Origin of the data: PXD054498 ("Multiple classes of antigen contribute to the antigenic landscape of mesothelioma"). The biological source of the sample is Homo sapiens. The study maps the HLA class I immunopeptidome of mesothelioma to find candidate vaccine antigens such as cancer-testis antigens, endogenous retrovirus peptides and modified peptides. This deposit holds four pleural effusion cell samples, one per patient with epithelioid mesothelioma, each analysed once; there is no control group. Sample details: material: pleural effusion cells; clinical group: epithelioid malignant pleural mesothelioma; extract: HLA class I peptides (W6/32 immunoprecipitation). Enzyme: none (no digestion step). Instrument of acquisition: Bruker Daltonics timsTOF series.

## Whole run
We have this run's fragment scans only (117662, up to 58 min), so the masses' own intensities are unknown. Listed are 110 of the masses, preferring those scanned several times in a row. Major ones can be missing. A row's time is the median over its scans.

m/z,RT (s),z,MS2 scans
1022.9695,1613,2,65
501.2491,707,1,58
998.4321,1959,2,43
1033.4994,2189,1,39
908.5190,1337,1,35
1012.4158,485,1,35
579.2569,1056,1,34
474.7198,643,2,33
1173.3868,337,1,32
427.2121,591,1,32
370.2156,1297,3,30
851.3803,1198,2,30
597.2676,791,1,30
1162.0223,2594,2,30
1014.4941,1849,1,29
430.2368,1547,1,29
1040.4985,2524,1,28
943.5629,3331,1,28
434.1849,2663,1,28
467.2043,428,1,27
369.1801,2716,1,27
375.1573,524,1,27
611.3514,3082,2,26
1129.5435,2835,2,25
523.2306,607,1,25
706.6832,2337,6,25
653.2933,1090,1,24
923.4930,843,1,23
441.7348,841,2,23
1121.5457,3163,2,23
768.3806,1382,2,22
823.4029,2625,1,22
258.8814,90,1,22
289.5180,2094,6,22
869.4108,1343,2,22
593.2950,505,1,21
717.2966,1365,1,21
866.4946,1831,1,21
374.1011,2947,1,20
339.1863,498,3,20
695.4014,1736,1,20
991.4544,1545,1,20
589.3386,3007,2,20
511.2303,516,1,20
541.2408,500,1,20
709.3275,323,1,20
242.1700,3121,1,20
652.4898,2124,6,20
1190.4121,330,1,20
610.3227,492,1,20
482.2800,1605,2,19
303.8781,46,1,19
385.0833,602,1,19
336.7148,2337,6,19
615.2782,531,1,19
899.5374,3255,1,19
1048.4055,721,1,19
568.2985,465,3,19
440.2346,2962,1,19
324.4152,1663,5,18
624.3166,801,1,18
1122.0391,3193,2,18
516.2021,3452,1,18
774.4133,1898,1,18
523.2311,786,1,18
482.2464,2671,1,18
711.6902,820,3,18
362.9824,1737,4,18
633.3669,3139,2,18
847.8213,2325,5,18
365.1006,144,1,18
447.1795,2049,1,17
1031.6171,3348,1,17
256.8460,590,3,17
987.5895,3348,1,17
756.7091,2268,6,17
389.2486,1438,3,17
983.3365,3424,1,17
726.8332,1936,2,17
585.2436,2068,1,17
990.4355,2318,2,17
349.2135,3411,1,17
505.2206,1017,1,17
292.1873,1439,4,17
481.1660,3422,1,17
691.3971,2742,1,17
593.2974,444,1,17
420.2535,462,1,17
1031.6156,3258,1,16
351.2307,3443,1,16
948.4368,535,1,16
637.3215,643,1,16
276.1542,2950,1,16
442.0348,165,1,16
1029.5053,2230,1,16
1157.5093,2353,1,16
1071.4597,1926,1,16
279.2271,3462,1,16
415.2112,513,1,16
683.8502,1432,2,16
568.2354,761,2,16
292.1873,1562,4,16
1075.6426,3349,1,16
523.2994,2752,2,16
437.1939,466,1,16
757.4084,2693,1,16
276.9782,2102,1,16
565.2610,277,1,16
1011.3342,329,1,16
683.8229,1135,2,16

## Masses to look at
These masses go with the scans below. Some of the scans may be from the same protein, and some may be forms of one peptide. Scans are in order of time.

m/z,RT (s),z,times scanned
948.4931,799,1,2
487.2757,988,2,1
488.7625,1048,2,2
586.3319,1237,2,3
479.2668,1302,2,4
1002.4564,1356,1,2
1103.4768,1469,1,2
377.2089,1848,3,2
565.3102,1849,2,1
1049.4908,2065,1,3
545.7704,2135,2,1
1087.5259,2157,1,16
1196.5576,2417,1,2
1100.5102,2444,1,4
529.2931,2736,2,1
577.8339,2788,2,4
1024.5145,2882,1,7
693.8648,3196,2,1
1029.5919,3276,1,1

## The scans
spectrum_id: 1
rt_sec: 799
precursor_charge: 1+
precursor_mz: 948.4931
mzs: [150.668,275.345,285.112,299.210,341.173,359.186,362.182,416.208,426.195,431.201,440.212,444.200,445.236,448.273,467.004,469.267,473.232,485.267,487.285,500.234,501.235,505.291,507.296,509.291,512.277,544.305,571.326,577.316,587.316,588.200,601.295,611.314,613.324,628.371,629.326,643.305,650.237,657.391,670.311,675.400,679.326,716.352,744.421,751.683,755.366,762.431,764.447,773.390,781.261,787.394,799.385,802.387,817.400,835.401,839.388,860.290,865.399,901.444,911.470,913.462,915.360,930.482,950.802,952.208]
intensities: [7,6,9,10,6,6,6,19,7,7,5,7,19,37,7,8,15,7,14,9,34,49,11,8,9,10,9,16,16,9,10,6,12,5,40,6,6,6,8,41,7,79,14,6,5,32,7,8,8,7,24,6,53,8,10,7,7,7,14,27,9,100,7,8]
Peak labels: int. LGK = 299.210, a5 = 416.208, b5-H2O = 426.195, b5 = 444.200, y4 = 448.273, y5-H2O = 487.285, y5 = 505.291, b7-H2O = 611.314, b7 = 629.326, y7-H2O = 657.391, y7 = 675.400, b8 = 716.352, y8-H2O = 744.421, y8 = 762.431, b9-H2O = 799.385, b9 = 817.400, precursor-H2O = 930.482
Possible identities: {"GESGLGKSTL": "near certain, 99%"}
Source protein: Septin-2 (SEPTIN2, Q15019) (or a close relative)

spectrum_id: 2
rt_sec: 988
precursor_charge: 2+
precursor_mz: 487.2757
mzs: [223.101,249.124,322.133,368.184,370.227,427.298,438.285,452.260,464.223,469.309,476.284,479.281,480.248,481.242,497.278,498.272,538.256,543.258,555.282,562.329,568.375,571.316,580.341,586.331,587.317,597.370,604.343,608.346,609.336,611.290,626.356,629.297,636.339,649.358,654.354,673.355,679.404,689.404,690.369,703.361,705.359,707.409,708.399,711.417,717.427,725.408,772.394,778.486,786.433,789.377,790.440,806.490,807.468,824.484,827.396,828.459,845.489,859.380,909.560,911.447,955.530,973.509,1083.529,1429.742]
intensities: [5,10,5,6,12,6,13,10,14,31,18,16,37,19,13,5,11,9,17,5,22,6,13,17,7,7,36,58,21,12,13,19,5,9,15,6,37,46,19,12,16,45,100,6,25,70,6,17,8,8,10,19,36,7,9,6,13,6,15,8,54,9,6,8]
Peak labels: y2 = 249.124, int. IQKV = 469.309, y4 = 476.284, b4-H2O = 480.248, b4-NH3 = 481.242, b4 = 498.272, y5-NH3 = 587.317, y5 = 604.343, b5-H2O = 608.346, b5-NH3 = 609.336, b5 = 626.356, b6-H2O = 707.409, b6-NH3 = 708.399, y6 = 717.427, b6 = 725.408, b7-H2O = 806.490, b7-NH3 = 807.468, b7 = 824.484, y7-NH3 = 828.459, y7 = 845.489
Possible identities: {"QQIQKVVM": "near certain, 99%"}
Source protein: Eukaryotic initiation factor 4A-I (EIF4A1, P60842)

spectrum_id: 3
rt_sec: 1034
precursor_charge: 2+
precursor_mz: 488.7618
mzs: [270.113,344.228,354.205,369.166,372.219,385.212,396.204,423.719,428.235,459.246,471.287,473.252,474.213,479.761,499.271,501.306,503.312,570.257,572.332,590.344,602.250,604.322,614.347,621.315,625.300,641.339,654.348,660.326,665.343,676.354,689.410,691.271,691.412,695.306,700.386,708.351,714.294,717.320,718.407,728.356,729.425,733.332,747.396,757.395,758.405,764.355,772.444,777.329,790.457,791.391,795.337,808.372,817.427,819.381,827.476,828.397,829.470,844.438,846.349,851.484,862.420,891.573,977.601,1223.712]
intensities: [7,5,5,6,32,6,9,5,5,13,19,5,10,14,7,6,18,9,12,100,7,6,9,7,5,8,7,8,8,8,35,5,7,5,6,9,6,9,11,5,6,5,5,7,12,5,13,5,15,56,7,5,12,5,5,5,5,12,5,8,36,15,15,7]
Peak labels: int. VSGK = 372.219, b5 = 474.213, precursor-H2O++ = 479.761, y5 = 503.312, y6-H2O = 572.332, y6 = 590.344, y7 = 689.410, y8-H2O = 772.444, y8 = 790.457, b9-NH3 = 828.397
Possible identities: {"GETVSGKVSL": "near certain, 99%"}
Source protein: Vacuolar protein sorting-associated protein 26B (VPS26B, Q4G0F5)

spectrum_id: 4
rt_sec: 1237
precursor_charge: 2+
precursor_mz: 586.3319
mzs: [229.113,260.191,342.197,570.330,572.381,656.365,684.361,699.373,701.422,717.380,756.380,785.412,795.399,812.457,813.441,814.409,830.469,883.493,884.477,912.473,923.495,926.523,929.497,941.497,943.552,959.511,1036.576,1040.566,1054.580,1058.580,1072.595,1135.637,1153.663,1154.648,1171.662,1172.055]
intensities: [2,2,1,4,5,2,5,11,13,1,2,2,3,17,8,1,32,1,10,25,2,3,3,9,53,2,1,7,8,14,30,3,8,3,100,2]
Peak labels: b2 = 229.113, y2 = 260.191, b3 = 342.197, y5 = 572.381, y6 = 701.422, b6 = 756.380, b7-H2O = 795.399, y7-H2O = 812.457, y7-NH3 = 813.441, y7 = 830.469, a8 = 884.477, b8 = 912.473, y8-NH3 = 926.523, y8 = 943.552, b9 = 1040.566, y9-H2O = 1054.580, y9 = 1072.595, precursor = 1171.662
Possible identities: {"VEIEERGVKL": "near certain, 99%"}
Source protein: Septin-2 (SEPTIN2, Q15019)

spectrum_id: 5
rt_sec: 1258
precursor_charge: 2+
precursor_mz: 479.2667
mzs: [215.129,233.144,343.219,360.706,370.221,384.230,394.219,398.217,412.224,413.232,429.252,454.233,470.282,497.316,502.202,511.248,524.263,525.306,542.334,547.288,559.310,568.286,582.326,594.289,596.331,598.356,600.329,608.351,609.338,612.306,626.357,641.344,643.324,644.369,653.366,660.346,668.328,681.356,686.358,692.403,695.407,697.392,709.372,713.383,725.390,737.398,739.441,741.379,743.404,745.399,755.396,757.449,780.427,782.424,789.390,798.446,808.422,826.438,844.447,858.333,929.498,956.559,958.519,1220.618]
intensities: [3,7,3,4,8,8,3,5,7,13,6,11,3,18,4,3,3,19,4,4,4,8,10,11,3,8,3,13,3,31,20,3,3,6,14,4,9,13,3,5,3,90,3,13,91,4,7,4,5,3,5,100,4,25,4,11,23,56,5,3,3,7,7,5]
Peak labels: y2-H2O = 215.129, y2 = 233.144, y7-H2O++ = 370.221, int. PRGT = 412.224, y4-H2O = 429.252, b4 = 454.233, b5 = 511.248, int. PRGTI = 525.306, b6-H2O = 594.289, b6 = 612.306, int. PRGTIT = 626.357, a7 = 697.392, b7 = 725.390, y7-H2O = 739.441, y7 = 757.449, a8 = 798.446, b8-H2O = 808.422, b8 = 826.438
Possible identities: {"AEPRGTITL": "near certain, 99%"}
Source protein: Oxysterol-binding protein-related protein 2 (OSBPL2, Q9H1P3)

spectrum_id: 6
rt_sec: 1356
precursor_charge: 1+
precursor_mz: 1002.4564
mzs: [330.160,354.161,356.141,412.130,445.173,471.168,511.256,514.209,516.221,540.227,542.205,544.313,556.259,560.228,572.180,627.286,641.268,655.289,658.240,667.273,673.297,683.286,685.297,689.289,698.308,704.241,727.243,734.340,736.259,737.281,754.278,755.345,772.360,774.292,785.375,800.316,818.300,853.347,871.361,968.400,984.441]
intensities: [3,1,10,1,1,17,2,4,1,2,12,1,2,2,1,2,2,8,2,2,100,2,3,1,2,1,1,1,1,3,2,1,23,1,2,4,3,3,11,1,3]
Peak labels: b3 = 330.160, int. PEE = 356.141, int. PEED = 471.168, int. PEEDA = 542.205, b5 = 556.259, y6-H2O = 655.289, b6-H2O = 667.273, y6 = 673.297, b6 = 685.297, y7 = 772.360, b7 = 800.316, b8-H2O = 853.347, b8 = 871.361, precursor-H2O = 984.441
Possible identities: {"TEVPEEDAL": "near certain, 99%"}
Source protein: Tetratricopeptide repeat protein 14 (TTC14, Q96N46)

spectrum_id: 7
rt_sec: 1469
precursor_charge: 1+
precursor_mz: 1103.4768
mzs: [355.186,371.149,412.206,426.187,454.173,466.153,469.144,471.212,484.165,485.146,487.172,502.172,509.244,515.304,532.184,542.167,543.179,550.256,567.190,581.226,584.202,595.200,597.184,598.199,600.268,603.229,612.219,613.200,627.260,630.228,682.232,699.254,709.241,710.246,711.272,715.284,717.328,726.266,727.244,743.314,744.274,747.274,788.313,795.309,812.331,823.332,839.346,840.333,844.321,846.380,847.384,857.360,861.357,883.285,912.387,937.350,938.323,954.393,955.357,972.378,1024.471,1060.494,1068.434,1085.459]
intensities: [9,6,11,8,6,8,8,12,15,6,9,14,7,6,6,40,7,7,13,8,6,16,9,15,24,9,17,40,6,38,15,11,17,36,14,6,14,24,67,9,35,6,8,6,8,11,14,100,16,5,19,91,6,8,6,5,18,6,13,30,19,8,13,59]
Peak labels: b4 = 502.172, b5-NH3 = 542.167, b5-NH3 iso1 = 543.179, b6-H2O = 612.219, b6-NH3 = 613.200, b6 = 630.228, y7 = 717.328, b7-H2O = 726.266, b7-NH3 = 727.244, b7 = 744.274, b8-H2O = 839.346, b8-NH3 = 840.333, y8 = 846.380, b8 = 857.360, b9-H2O = 954.393, b9-NH3 = 955.357, b9 = 972.378, precursor-H2O = 1085.459
Possible identities: {"QEEDGANIDL": "near certain, 99%"}
Source protein: 26S proteasome regulatory subunit 6A (PSMC3, P17980)

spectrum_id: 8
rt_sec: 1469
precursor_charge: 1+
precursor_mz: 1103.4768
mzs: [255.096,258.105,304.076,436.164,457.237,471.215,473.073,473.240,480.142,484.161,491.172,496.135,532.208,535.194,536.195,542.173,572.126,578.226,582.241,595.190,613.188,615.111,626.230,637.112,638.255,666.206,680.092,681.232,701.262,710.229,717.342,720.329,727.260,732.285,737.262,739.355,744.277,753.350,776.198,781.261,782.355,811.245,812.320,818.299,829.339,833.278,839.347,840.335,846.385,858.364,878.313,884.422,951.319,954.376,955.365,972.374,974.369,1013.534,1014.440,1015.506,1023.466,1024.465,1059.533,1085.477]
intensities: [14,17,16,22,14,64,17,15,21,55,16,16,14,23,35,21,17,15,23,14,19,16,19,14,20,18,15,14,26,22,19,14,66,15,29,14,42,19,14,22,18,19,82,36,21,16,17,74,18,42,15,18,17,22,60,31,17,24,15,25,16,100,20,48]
Same precursor as scan 7 and at about the same time. Shared peaks include scan 7's b7, b9, y7 and y8.
Peak labels: b2 = 258.105, b5-NH3 = 542.173, y7 = 717.342, b7-NH3 = 727.260, b7 = 744.277, y8-NH3 = 829.339, b8-H2O = 839.347, b8-NH3 = 840.335, y8 = 846.385, b9-H2O = 954.376, b9-NH3 = 955.365, b9 = 972.374, precursor-H2O = 1085.477
Possible identities: {"QEEDGANIDL": "very likely, 90%"}
Source protein: 26S proteasome regulatory subunit 6A (PSMC3, P17980)

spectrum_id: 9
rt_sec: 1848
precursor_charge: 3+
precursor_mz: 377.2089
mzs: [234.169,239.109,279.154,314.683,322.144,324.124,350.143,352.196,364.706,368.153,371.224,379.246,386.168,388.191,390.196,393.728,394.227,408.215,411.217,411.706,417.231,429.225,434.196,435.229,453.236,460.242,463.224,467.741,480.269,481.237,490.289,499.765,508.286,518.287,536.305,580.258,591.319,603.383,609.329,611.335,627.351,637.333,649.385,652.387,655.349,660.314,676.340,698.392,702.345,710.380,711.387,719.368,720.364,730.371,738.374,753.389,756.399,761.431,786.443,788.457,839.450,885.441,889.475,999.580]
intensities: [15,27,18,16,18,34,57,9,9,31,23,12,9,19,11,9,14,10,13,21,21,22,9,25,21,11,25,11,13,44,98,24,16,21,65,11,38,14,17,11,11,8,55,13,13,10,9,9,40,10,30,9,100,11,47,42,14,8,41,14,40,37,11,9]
Peak labels: int. ETH-H2O = 350.143, int. THL = 352.196, int. ETH = 368.153, int. LKE = 371.224, int. HLK = 379.246, y3-H2O = 390.196, y6++ = 393.728, y3 = 408.215, b7-H2O++ = 417.231, a4 = 453.236, b4-H2O = 463.224, b4 = 481.237, b8++ = 499.765, int. HLKE = 508.286, y4-H2O = 518.287, y4 = 536.305, y5 = 649.385, y6 = 786.443
Possible identities: {"IETHLKEFL": "near certain, 99%"}
Source protein: Nck-associated protein 1-like (NCKAP1L, P55160)

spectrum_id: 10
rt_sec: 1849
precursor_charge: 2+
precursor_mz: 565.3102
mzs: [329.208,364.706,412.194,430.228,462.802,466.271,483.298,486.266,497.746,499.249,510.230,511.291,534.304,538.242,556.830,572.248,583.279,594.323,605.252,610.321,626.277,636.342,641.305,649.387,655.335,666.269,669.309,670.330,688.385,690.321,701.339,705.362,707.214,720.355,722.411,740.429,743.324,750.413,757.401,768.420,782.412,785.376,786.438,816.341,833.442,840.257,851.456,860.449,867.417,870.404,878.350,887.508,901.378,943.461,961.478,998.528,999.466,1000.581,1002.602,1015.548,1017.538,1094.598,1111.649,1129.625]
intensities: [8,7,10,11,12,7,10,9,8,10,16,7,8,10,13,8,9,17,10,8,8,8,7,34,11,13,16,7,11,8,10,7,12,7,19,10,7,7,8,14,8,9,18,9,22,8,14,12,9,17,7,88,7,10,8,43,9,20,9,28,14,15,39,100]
Peak labels: b5 = 594.323, y5 = 649.387, b6 = 722.411, y6-H2O = 768.420, y6 = 786.438, b7-H2O = 833.442, b7 = 851.456, y7 = 887.508, b8 = 998.528, precursor = 1129.625
Possible identities: {"IETHLKEFL": "near certain, 99%"}
Source protein: Nck-associated protein 1-like (NCKAP1L, P55160)

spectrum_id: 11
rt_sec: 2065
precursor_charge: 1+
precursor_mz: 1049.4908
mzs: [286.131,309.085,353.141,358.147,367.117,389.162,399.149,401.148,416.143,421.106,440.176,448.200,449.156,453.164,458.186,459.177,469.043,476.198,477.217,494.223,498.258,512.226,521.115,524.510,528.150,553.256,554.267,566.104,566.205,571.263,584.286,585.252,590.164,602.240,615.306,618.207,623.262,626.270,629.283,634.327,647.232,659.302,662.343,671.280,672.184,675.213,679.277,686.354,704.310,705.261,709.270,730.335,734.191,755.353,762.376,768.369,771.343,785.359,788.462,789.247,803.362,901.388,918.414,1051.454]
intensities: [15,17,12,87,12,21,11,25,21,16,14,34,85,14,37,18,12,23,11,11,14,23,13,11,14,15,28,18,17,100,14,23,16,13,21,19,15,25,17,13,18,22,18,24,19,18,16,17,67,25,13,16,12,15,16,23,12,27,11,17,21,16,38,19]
Peak labels: b4 = 389.162, a5 = 448.200, b5-H2O = 458.186, b5 = 476.198, b6-H2O = 571.263, b7 = 704.310, y7 = 762.376, b8-H2O = 785.359, b8 = 803.362, b9 = 918.414
Possible identities: {"GETTSIDVDL": "near certain, 99%"}
Source protein: Probable E3 ubiquitin-protein ligase HERC6 (HERC6, Q8IVU3)

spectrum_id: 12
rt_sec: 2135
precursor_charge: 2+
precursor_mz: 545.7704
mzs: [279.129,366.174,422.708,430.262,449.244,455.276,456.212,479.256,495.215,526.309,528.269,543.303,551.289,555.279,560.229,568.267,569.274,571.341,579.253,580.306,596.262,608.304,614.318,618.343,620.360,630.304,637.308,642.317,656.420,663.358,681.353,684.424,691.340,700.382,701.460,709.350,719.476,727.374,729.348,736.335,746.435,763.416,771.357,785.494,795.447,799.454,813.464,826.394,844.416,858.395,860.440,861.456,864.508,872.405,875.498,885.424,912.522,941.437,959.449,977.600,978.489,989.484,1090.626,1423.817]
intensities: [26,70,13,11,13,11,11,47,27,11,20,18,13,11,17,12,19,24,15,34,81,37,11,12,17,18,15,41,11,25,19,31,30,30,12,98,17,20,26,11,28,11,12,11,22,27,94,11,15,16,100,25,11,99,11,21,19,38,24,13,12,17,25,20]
Peak labels: int. DLH = 366.174, int. DLHL = 479.256, int. EDLH = 495.215, a5 = 568.267, b5 = 596.262, y5-H2O = 614.318, a6 = 681.353, b6-H2O = 691.340, b6 = 709.350, a7 = 844.416, y7 = 860.440, y7 iso1 = 861.456, b7 = 872.405, b8-H2O = 941.437, b8 = 959.449, y8 = 989.484
Possible identities: {"TEDLHLYSL": "near certain, 99%"}
Source protein: Run domain Beclin-1-interacting and cysteine-rich domain-containing protein (RUBCN, Q92622)

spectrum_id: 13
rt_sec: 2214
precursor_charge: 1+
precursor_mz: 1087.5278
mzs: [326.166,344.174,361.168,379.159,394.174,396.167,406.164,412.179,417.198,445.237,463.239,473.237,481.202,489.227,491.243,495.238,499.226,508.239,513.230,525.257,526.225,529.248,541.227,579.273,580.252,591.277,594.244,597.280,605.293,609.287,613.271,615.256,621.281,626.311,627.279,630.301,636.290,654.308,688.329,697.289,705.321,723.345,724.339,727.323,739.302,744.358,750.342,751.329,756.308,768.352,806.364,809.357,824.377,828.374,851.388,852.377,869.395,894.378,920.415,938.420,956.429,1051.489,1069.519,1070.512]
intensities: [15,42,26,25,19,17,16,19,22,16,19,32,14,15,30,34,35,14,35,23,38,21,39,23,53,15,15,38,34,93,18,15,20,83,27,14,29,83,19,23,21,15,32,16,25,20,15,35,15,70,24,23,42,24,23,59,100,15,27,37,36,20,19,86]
Peak labels: b3 = 344.174, int. YNT = 379.159, int. TFY-H2O = 394.174, int. TFY = 412.179, y4-NH3 = 417.198, b4-H2O = 473.237, b4 = 491.243, int. TFYN = 526.225, int. ETFY = 541.227, y5-H2O = 579.273, y5-NH3 = 580.252, y5 = 597.280, a5 = 626.311, b5-H2O = 636.290, b5 = 654.308, y6-NH3 = 727.323, y6 = 744.358, b6-H2O = 750.342, b6-NH3 = 751.329, b6 = 768.352, y7-NH3 = 828.374, b7-H2O = 851.388, b7-NH3 = 852.377, b7 = 869.395, b8-H2O = 938.420, b8 = 956.429, precursor-H2O = 1069.519, precursor-NH3 = 1070.512
Possible identities: {"IETFYNTSI": "very likely, 95%"}
Source protein: Eukaryotic initiation factor 4A-I (EIF4A1, P60842)

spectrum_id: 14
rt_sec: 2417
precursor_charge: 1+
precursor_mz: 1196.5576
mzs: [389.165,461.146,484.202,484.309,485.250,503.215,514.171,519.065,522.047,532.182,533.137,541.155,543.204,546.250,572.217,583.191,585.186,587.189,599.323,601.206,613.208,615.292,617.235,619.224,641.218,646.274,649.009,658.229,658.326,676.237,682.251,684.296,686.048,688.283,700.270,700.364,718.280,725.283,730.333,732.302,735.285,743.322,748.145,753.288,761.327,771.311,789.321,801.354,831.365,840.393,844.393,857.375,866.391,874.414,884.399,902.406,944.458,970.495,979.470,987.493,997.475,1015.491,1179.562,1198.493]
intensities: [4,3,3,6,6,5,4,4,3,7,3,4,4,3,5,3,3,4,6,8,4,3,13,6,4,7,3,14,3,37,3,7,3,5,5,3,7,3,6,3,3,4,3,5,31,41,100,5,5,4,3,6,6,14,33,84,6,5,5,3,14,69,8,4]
Peak labels: int. TDED = 461.146, b5-H2O = 514.171, b5 = 532.182, b6-H2O = 601.206, b6 = 619.224, b7-H2O = 658.229, b7 = 676.237, a8 = 761.327, b8-H2O = 771.311, b8 = 789.321, a9 = 874.414, b9-H2O = 884.399, b9 = 902.406, a10 = 987.493, b10-H2O = 997.475, b10 = 1015.491
Possible identities: {"ATDEDSGILLY": "near certain, 99%"}
Source protein: Slit homolog 2 protein (SLIT2, O94813)

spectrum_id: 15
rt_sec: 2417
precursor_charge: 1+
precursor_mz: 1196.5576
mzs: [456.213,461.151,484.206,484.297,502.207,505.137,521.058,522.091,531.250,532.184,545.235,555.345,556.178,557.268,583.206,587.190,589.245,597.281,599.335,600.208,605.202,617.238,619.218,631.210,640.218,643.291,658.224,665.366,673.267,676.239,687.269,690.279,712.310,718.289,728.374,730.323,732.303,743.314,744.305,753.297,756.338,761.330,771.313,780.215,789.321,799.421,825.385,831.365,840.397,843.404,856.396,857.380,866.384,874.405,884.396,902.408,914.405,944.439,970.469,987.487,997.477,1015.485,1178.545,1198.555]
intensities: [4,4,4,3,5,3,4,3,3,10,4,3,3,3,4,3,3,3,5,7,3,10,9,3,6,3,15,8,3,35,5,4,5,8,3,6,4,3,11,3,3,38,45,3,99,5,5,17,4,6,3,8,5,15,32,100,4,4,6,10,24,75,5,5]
The same precursor as scan 14 and at about the same time. Shared peaks include that scan's b5, b6, b7, b8, b9 and b10.
Peak labels: int. TDED = 461.151, b5 = 532.184, b6 = 619.218, b7-H2O = 658.224, b7 = 676.239, a8 = 761.330, b8-H2O = 771.313, b8 = 789.321, a9 = 874.405, b9-H2O = 884.396, b9 = 902.408, a10 = 987.487, b10-H2O = 997.477, b10 = 1015.485, precursor-H2O = 1178.545
Possible identities: {"ATDEDSGILLY": "near certain, 99%"}
Source protein: Slit homolog 2 protein (SLIT2, O94813)

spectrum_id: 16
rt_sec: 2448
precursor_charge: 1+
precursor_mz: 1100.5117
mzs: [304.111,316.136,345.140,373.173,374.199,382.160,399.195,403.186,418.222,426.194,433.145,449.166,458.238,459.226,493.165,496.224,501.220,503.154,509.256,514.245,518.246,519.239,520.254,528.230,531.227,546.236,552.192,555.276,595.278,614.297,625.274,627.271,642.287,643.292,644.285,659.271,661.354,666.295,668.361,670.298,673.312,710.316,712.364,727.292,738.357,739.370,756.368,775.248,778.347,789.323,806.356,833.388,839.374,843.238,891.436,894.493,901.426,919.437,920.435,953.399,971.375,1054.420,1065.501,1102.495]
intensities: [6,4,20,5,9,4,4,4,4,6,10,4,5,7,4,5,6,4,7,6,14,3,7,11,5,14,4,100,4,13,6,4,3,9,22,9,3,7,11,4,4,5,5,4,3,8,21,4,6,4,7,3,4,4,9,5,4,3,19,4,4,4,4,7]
Peak labels: b3 = 304.111, y2 = 345.140, int. PLY = 374.199, b4 = 433.145, a5 = 518.246, b5-H2O = 528.230, b5 = 546.236, y4 = 555.276, b6-H2O = 625.274, b6 = 643.292, y5 = 668.361, b7-H2O = 738.357, b7 = 756.368, a8 = 891.436, b8-H2O = 901.426, b8 = 919.437
Possible identities: {"SSEELPLYY": "near certain, 99%"}
Source protein: Tetratricopeptide repeat protein 14 (TTC14, Q96N46)

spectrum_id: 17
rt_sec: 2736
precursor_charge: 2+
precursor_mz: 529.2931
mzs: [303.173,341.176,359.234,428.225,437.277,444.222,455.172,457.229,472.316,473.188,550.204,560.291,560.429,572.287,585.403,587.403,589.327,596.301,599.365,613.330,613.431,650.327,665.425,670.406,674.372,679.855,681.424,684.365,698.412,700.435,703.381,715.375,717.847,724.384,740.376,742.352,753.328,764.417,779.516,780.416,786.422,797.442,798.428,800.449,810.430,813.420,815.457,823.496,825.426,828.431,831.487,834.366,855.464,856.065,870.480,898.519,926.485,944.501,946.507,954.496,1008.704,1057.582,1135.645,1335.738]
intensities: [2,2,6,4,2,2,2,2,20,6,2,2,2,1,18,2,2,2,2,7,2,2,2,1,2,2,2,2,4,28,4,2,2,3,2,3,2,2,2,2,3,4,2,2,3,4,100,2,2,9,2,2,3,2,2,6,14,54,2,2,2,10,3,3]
Peak labels: y3 = 359.234, b7++ = 428.225, b4-H2O = 455.172, int. DDLL = 457.229, y4 = 472.316, b4 = 473.188, y5 = 585.403, y6 = 700.435, y7-H2O = 797.442, y7-NH3 = 798.428, y7 = 815.457, b7 = 855.464, b8 = 926.485, y8 = 944.501, precursor = 1057.582
Possible identities: {"LEDDLLRAL": "near certain, 99%"}
Source protein: Probable E3 ubiquitin-protein ligase HERC6 (HERC6, Q8IVU3)

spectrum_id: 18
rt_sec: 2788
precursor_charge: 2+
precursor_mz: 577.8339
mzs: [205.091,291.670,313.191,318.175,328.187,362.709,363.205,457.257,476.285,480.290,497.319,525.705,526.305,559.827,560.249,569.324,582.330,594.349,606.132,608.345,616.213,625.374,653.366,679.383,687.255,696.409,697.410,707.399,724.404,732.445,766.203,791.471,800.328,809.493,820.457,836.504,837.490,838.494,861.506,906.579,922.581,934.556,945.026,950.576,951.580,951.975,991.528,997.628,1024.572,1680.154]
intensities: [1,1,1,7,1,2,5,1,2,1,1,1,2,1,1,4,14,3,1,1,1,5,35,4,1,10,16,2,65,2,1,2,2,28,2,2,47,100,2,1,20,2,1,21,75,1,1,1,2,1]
Peak labels: y1 = 205.091, b6++ = 291.670, y2 = 318.175, b8++ = 362.709, precursor-NH3++ = 569.324, b6 = 582.330, a7 = 625.374, b7 = 653.366, a8 = 696.409, b8 = 724.404, a9 = 809.493, b9-NH3 = 820.457, b9 = 837.490, a10 = 922.581, b10 = 950.576
Possible identities: {"RLSPAGAALLW": "near certain, 99%"}
Source protein: Signal peptide peptidase-like 2A (SPPL2A, Q8TCT8)

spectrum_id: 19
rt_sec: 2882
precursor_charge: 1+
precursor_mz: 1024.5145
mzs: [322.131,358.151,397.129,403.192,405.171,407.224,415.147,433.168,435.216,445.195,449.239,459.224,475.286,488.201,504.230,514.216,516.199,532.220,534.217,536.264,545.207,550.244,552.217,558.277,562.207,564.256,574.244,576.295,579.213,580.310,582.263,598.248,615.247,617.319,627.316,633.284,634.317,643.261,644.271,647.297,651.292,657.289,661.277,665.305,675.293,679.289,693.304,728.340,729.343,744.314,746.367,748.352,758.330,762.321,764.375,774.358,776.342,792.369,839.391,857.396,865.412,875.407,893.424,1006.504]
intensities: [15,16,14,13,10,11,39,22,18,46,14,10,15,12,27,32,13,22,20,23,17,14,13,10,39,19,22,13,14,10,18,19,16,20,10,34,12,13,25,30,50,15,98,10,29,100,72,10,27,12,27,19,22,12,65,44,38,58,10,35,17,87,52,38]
Peak labels: b3 = 358.151, int. SSFL = 435.216, b4 = 445.195, int. SFLT = 449.239, y4-H2O = 475.286, a5 = 504.230, b5-H2O = 514.216, b5 = 532.220, a6 = 651.292, b6-H2O = 661.277, b6 = 679.289, a7 = 764.375, b7-H2O = 774.358, b7 = 792.369, a8 = 865.412, b8-H2O = 875.407, b8 = 893.424, precursor-H2O = 1006.504
Possible identities: {"VEESSFLTL": "near certain, 99%"}
Source protein: Nck-associated protein 1-like (NCKAP1L, P55160)

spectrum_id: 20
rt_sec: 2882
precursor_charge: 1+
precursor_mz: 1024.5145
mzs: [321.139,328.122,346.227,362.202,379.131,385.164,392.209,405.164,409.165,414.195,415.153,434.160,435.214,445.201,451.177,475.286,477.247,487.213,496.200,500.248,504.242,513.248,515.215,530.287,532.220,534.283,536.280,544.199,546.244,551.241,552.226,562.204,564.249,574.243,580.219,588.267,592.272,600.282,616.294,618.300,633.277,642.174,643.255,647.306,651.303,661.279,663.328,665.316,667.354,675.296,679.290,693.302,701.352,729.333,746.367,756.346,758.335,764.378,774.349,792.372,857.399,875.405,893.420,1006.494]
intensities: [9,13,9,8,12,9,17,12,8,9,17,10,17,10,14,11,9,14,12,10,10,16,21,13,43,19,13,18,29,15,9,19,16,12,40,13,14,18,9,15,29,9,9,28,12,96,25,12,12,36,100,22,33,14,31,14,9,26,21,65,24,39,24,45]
Same precursor as scan 19 and at about the same time. Recurring here: that scan's b5, b6, b7 and b8.
Peak labels: y3 = 346.227, int. FLT = 362.202, int. SSFL = 435.214, int. ESSF = 451.177, y4-H2O = 475.286, b5 = 532.220, a6 = 651.303, b6-H2O = 661.279, y6 = 667.354, b6 = 679.290, a7 = 764.378, b7-H2O = 774.349, b7 = 792.372, b8-H2O = 875.405, b8 = 893.420, precursor-H2O = 1006.494
Possible identities: {"VEESSFLTL": "near certain, 99%"}
Source protein: Nck-associated protein 1-like (NCKAP1L, P55160)

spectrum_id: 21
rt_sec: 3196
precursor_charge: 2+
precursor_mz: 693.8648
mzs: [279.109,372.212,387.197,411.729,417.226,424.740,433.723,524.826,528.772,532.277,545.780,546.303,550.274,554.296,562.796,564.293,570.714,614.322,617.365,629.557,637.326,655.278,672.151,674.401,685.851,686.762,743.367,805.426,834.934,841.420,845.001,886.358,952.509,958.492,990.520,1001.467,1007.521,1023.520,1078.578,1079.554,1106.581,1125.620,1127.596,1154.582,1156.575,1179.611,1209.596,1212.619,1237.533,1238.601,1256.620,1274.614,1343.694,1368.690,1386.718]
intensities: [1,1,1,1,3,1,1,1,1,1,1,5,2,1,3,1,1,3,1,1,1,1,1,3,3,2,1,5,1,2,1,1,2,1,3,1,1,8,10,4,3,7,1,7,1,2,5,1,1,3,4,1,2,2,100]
Peak labels: y4-H2O = 417.226, b4 = 546.303, y9-H2O++ = 550.274, y5-H2O = 564.293, b5 = 674.401, b6 = 805.426, y7 = 841.420, b7 = 952.509, b8 = 1023.520, b9 = 1154.582, y10-H2O = 1212.619, b10-NH3 = 1238.601, precursor = 1386.718
Possible identities: {"RIFEKMFAMTL": "very likely, 95%"}
Source protein: Nck-associated protein 1-like (NCKAP1L, P55160)

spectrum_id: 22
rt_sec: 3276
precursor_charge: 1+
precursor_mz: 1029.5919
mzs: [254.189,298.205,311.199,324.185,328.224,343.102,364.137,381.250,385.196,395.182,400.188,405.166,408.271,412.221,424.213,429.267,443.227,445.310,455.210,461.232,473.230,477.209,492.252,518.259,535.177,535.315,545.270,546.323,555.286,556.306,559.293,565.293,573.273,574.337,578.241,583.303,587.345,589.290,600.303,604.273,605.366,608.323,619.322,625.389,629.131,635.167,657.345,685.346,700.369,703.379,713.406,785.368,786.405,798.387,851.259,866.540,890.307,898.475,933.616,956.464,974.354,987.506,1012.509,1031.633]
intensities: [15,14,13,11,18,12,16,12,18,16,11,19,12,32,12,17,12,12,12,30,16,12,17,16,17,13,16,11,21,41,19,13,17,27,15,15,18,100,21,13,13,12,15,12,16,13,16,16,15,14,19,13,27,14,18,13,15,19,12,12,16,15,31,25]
Peak labels: y3 = 328.224, b3 = 405.166, b4 = 518.259, b5 = 589.290, b6-NH3 = 685.346, b8 = 898.475
Possible identities: {"FEQLALPVL": "near certain, 99%"}
Source protein: Cancer-related nucleoside-triphosphatase (NTPCR, Q9BSD7)

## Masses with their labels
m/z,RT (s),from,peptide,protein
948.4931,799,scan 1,GESGLGKSTL,SEPTIN2 (or a close relative)
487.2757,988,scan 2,QQIQKVVM,EIF4A1
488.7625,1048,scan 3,GETVSGKVSL,VPS26B
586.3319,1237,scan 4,VEIEERGVKL,SEPTIN2
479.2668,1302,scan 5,AEPRGTITL,OSBPL2
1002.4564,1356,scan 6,TEVPEEDAL,TTC14
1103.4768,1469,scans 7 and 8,QEEDGANIDL,PSMC3
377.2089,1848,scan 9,IETHLKEFL,NCKAP1L
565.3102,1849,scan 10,IETHLKEFL,NCKAP1L
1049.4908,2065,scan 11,GETTSIDVDL,HERC6
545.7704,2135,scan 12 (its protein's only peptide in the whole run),TEDLHLYSL,RUBCN (rests on one peptide)
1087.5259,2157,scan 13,IETFYNTSI,EIF4A1
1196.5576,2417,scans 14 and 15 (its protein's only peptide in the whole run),ATDEDSGILLY,SLIT2 (rests on one peptide)
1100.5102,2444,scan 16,SSEELPLYY,TTC14
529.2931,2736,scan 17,LEDDLLRAL,HERC6
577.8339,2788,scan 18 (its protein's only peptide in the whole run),RLSPAGAALLW,SPPL2A (rests on one peptide)
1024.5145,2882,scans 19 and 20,VEESSFLTL,NCKAP1L
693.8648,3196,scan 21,RIFEKMFAMTL,NCKAP1L
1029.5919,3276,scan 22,FEQLALPVL,NTPCR

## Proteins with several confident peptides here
- Scans 1 and 4: 2 peptides of Septin-2 (SEPTIN2, Q15019). These scans cover residues 44-53 and 86-95 of its 361 residues. 1 of the peptides could also come from a close relative.
- Scans 2 and 13: 2 peptides of Eukaryotic initiation factor 4A-I (EIF4A1, P60842). These scans cover residues 114-121 and 387-395 of its 406 residues.
- Scans 6 and 16: 2 peptides of Tetratricopeptide repeat protein 14 (TTC14, Q96N46). These scans cover residues 225-233 and 724-732 of its 770 residues.
- Scans 9, 10, 19, 20 and 21: 3 peptides of Nck-associated protein 1-like (NCKAP1L, P55160). These scans cover residues 546-556, 1052-1060 and 1093-1101 of its 1127 residues.
- Scans 11 and 17: 2 peptides of Probable E3 ubiquitin-protein ligase HERC6 (HERC6, Q8IVU3). These scans cover residues 428-437 and 461-469 of its 1022 residues.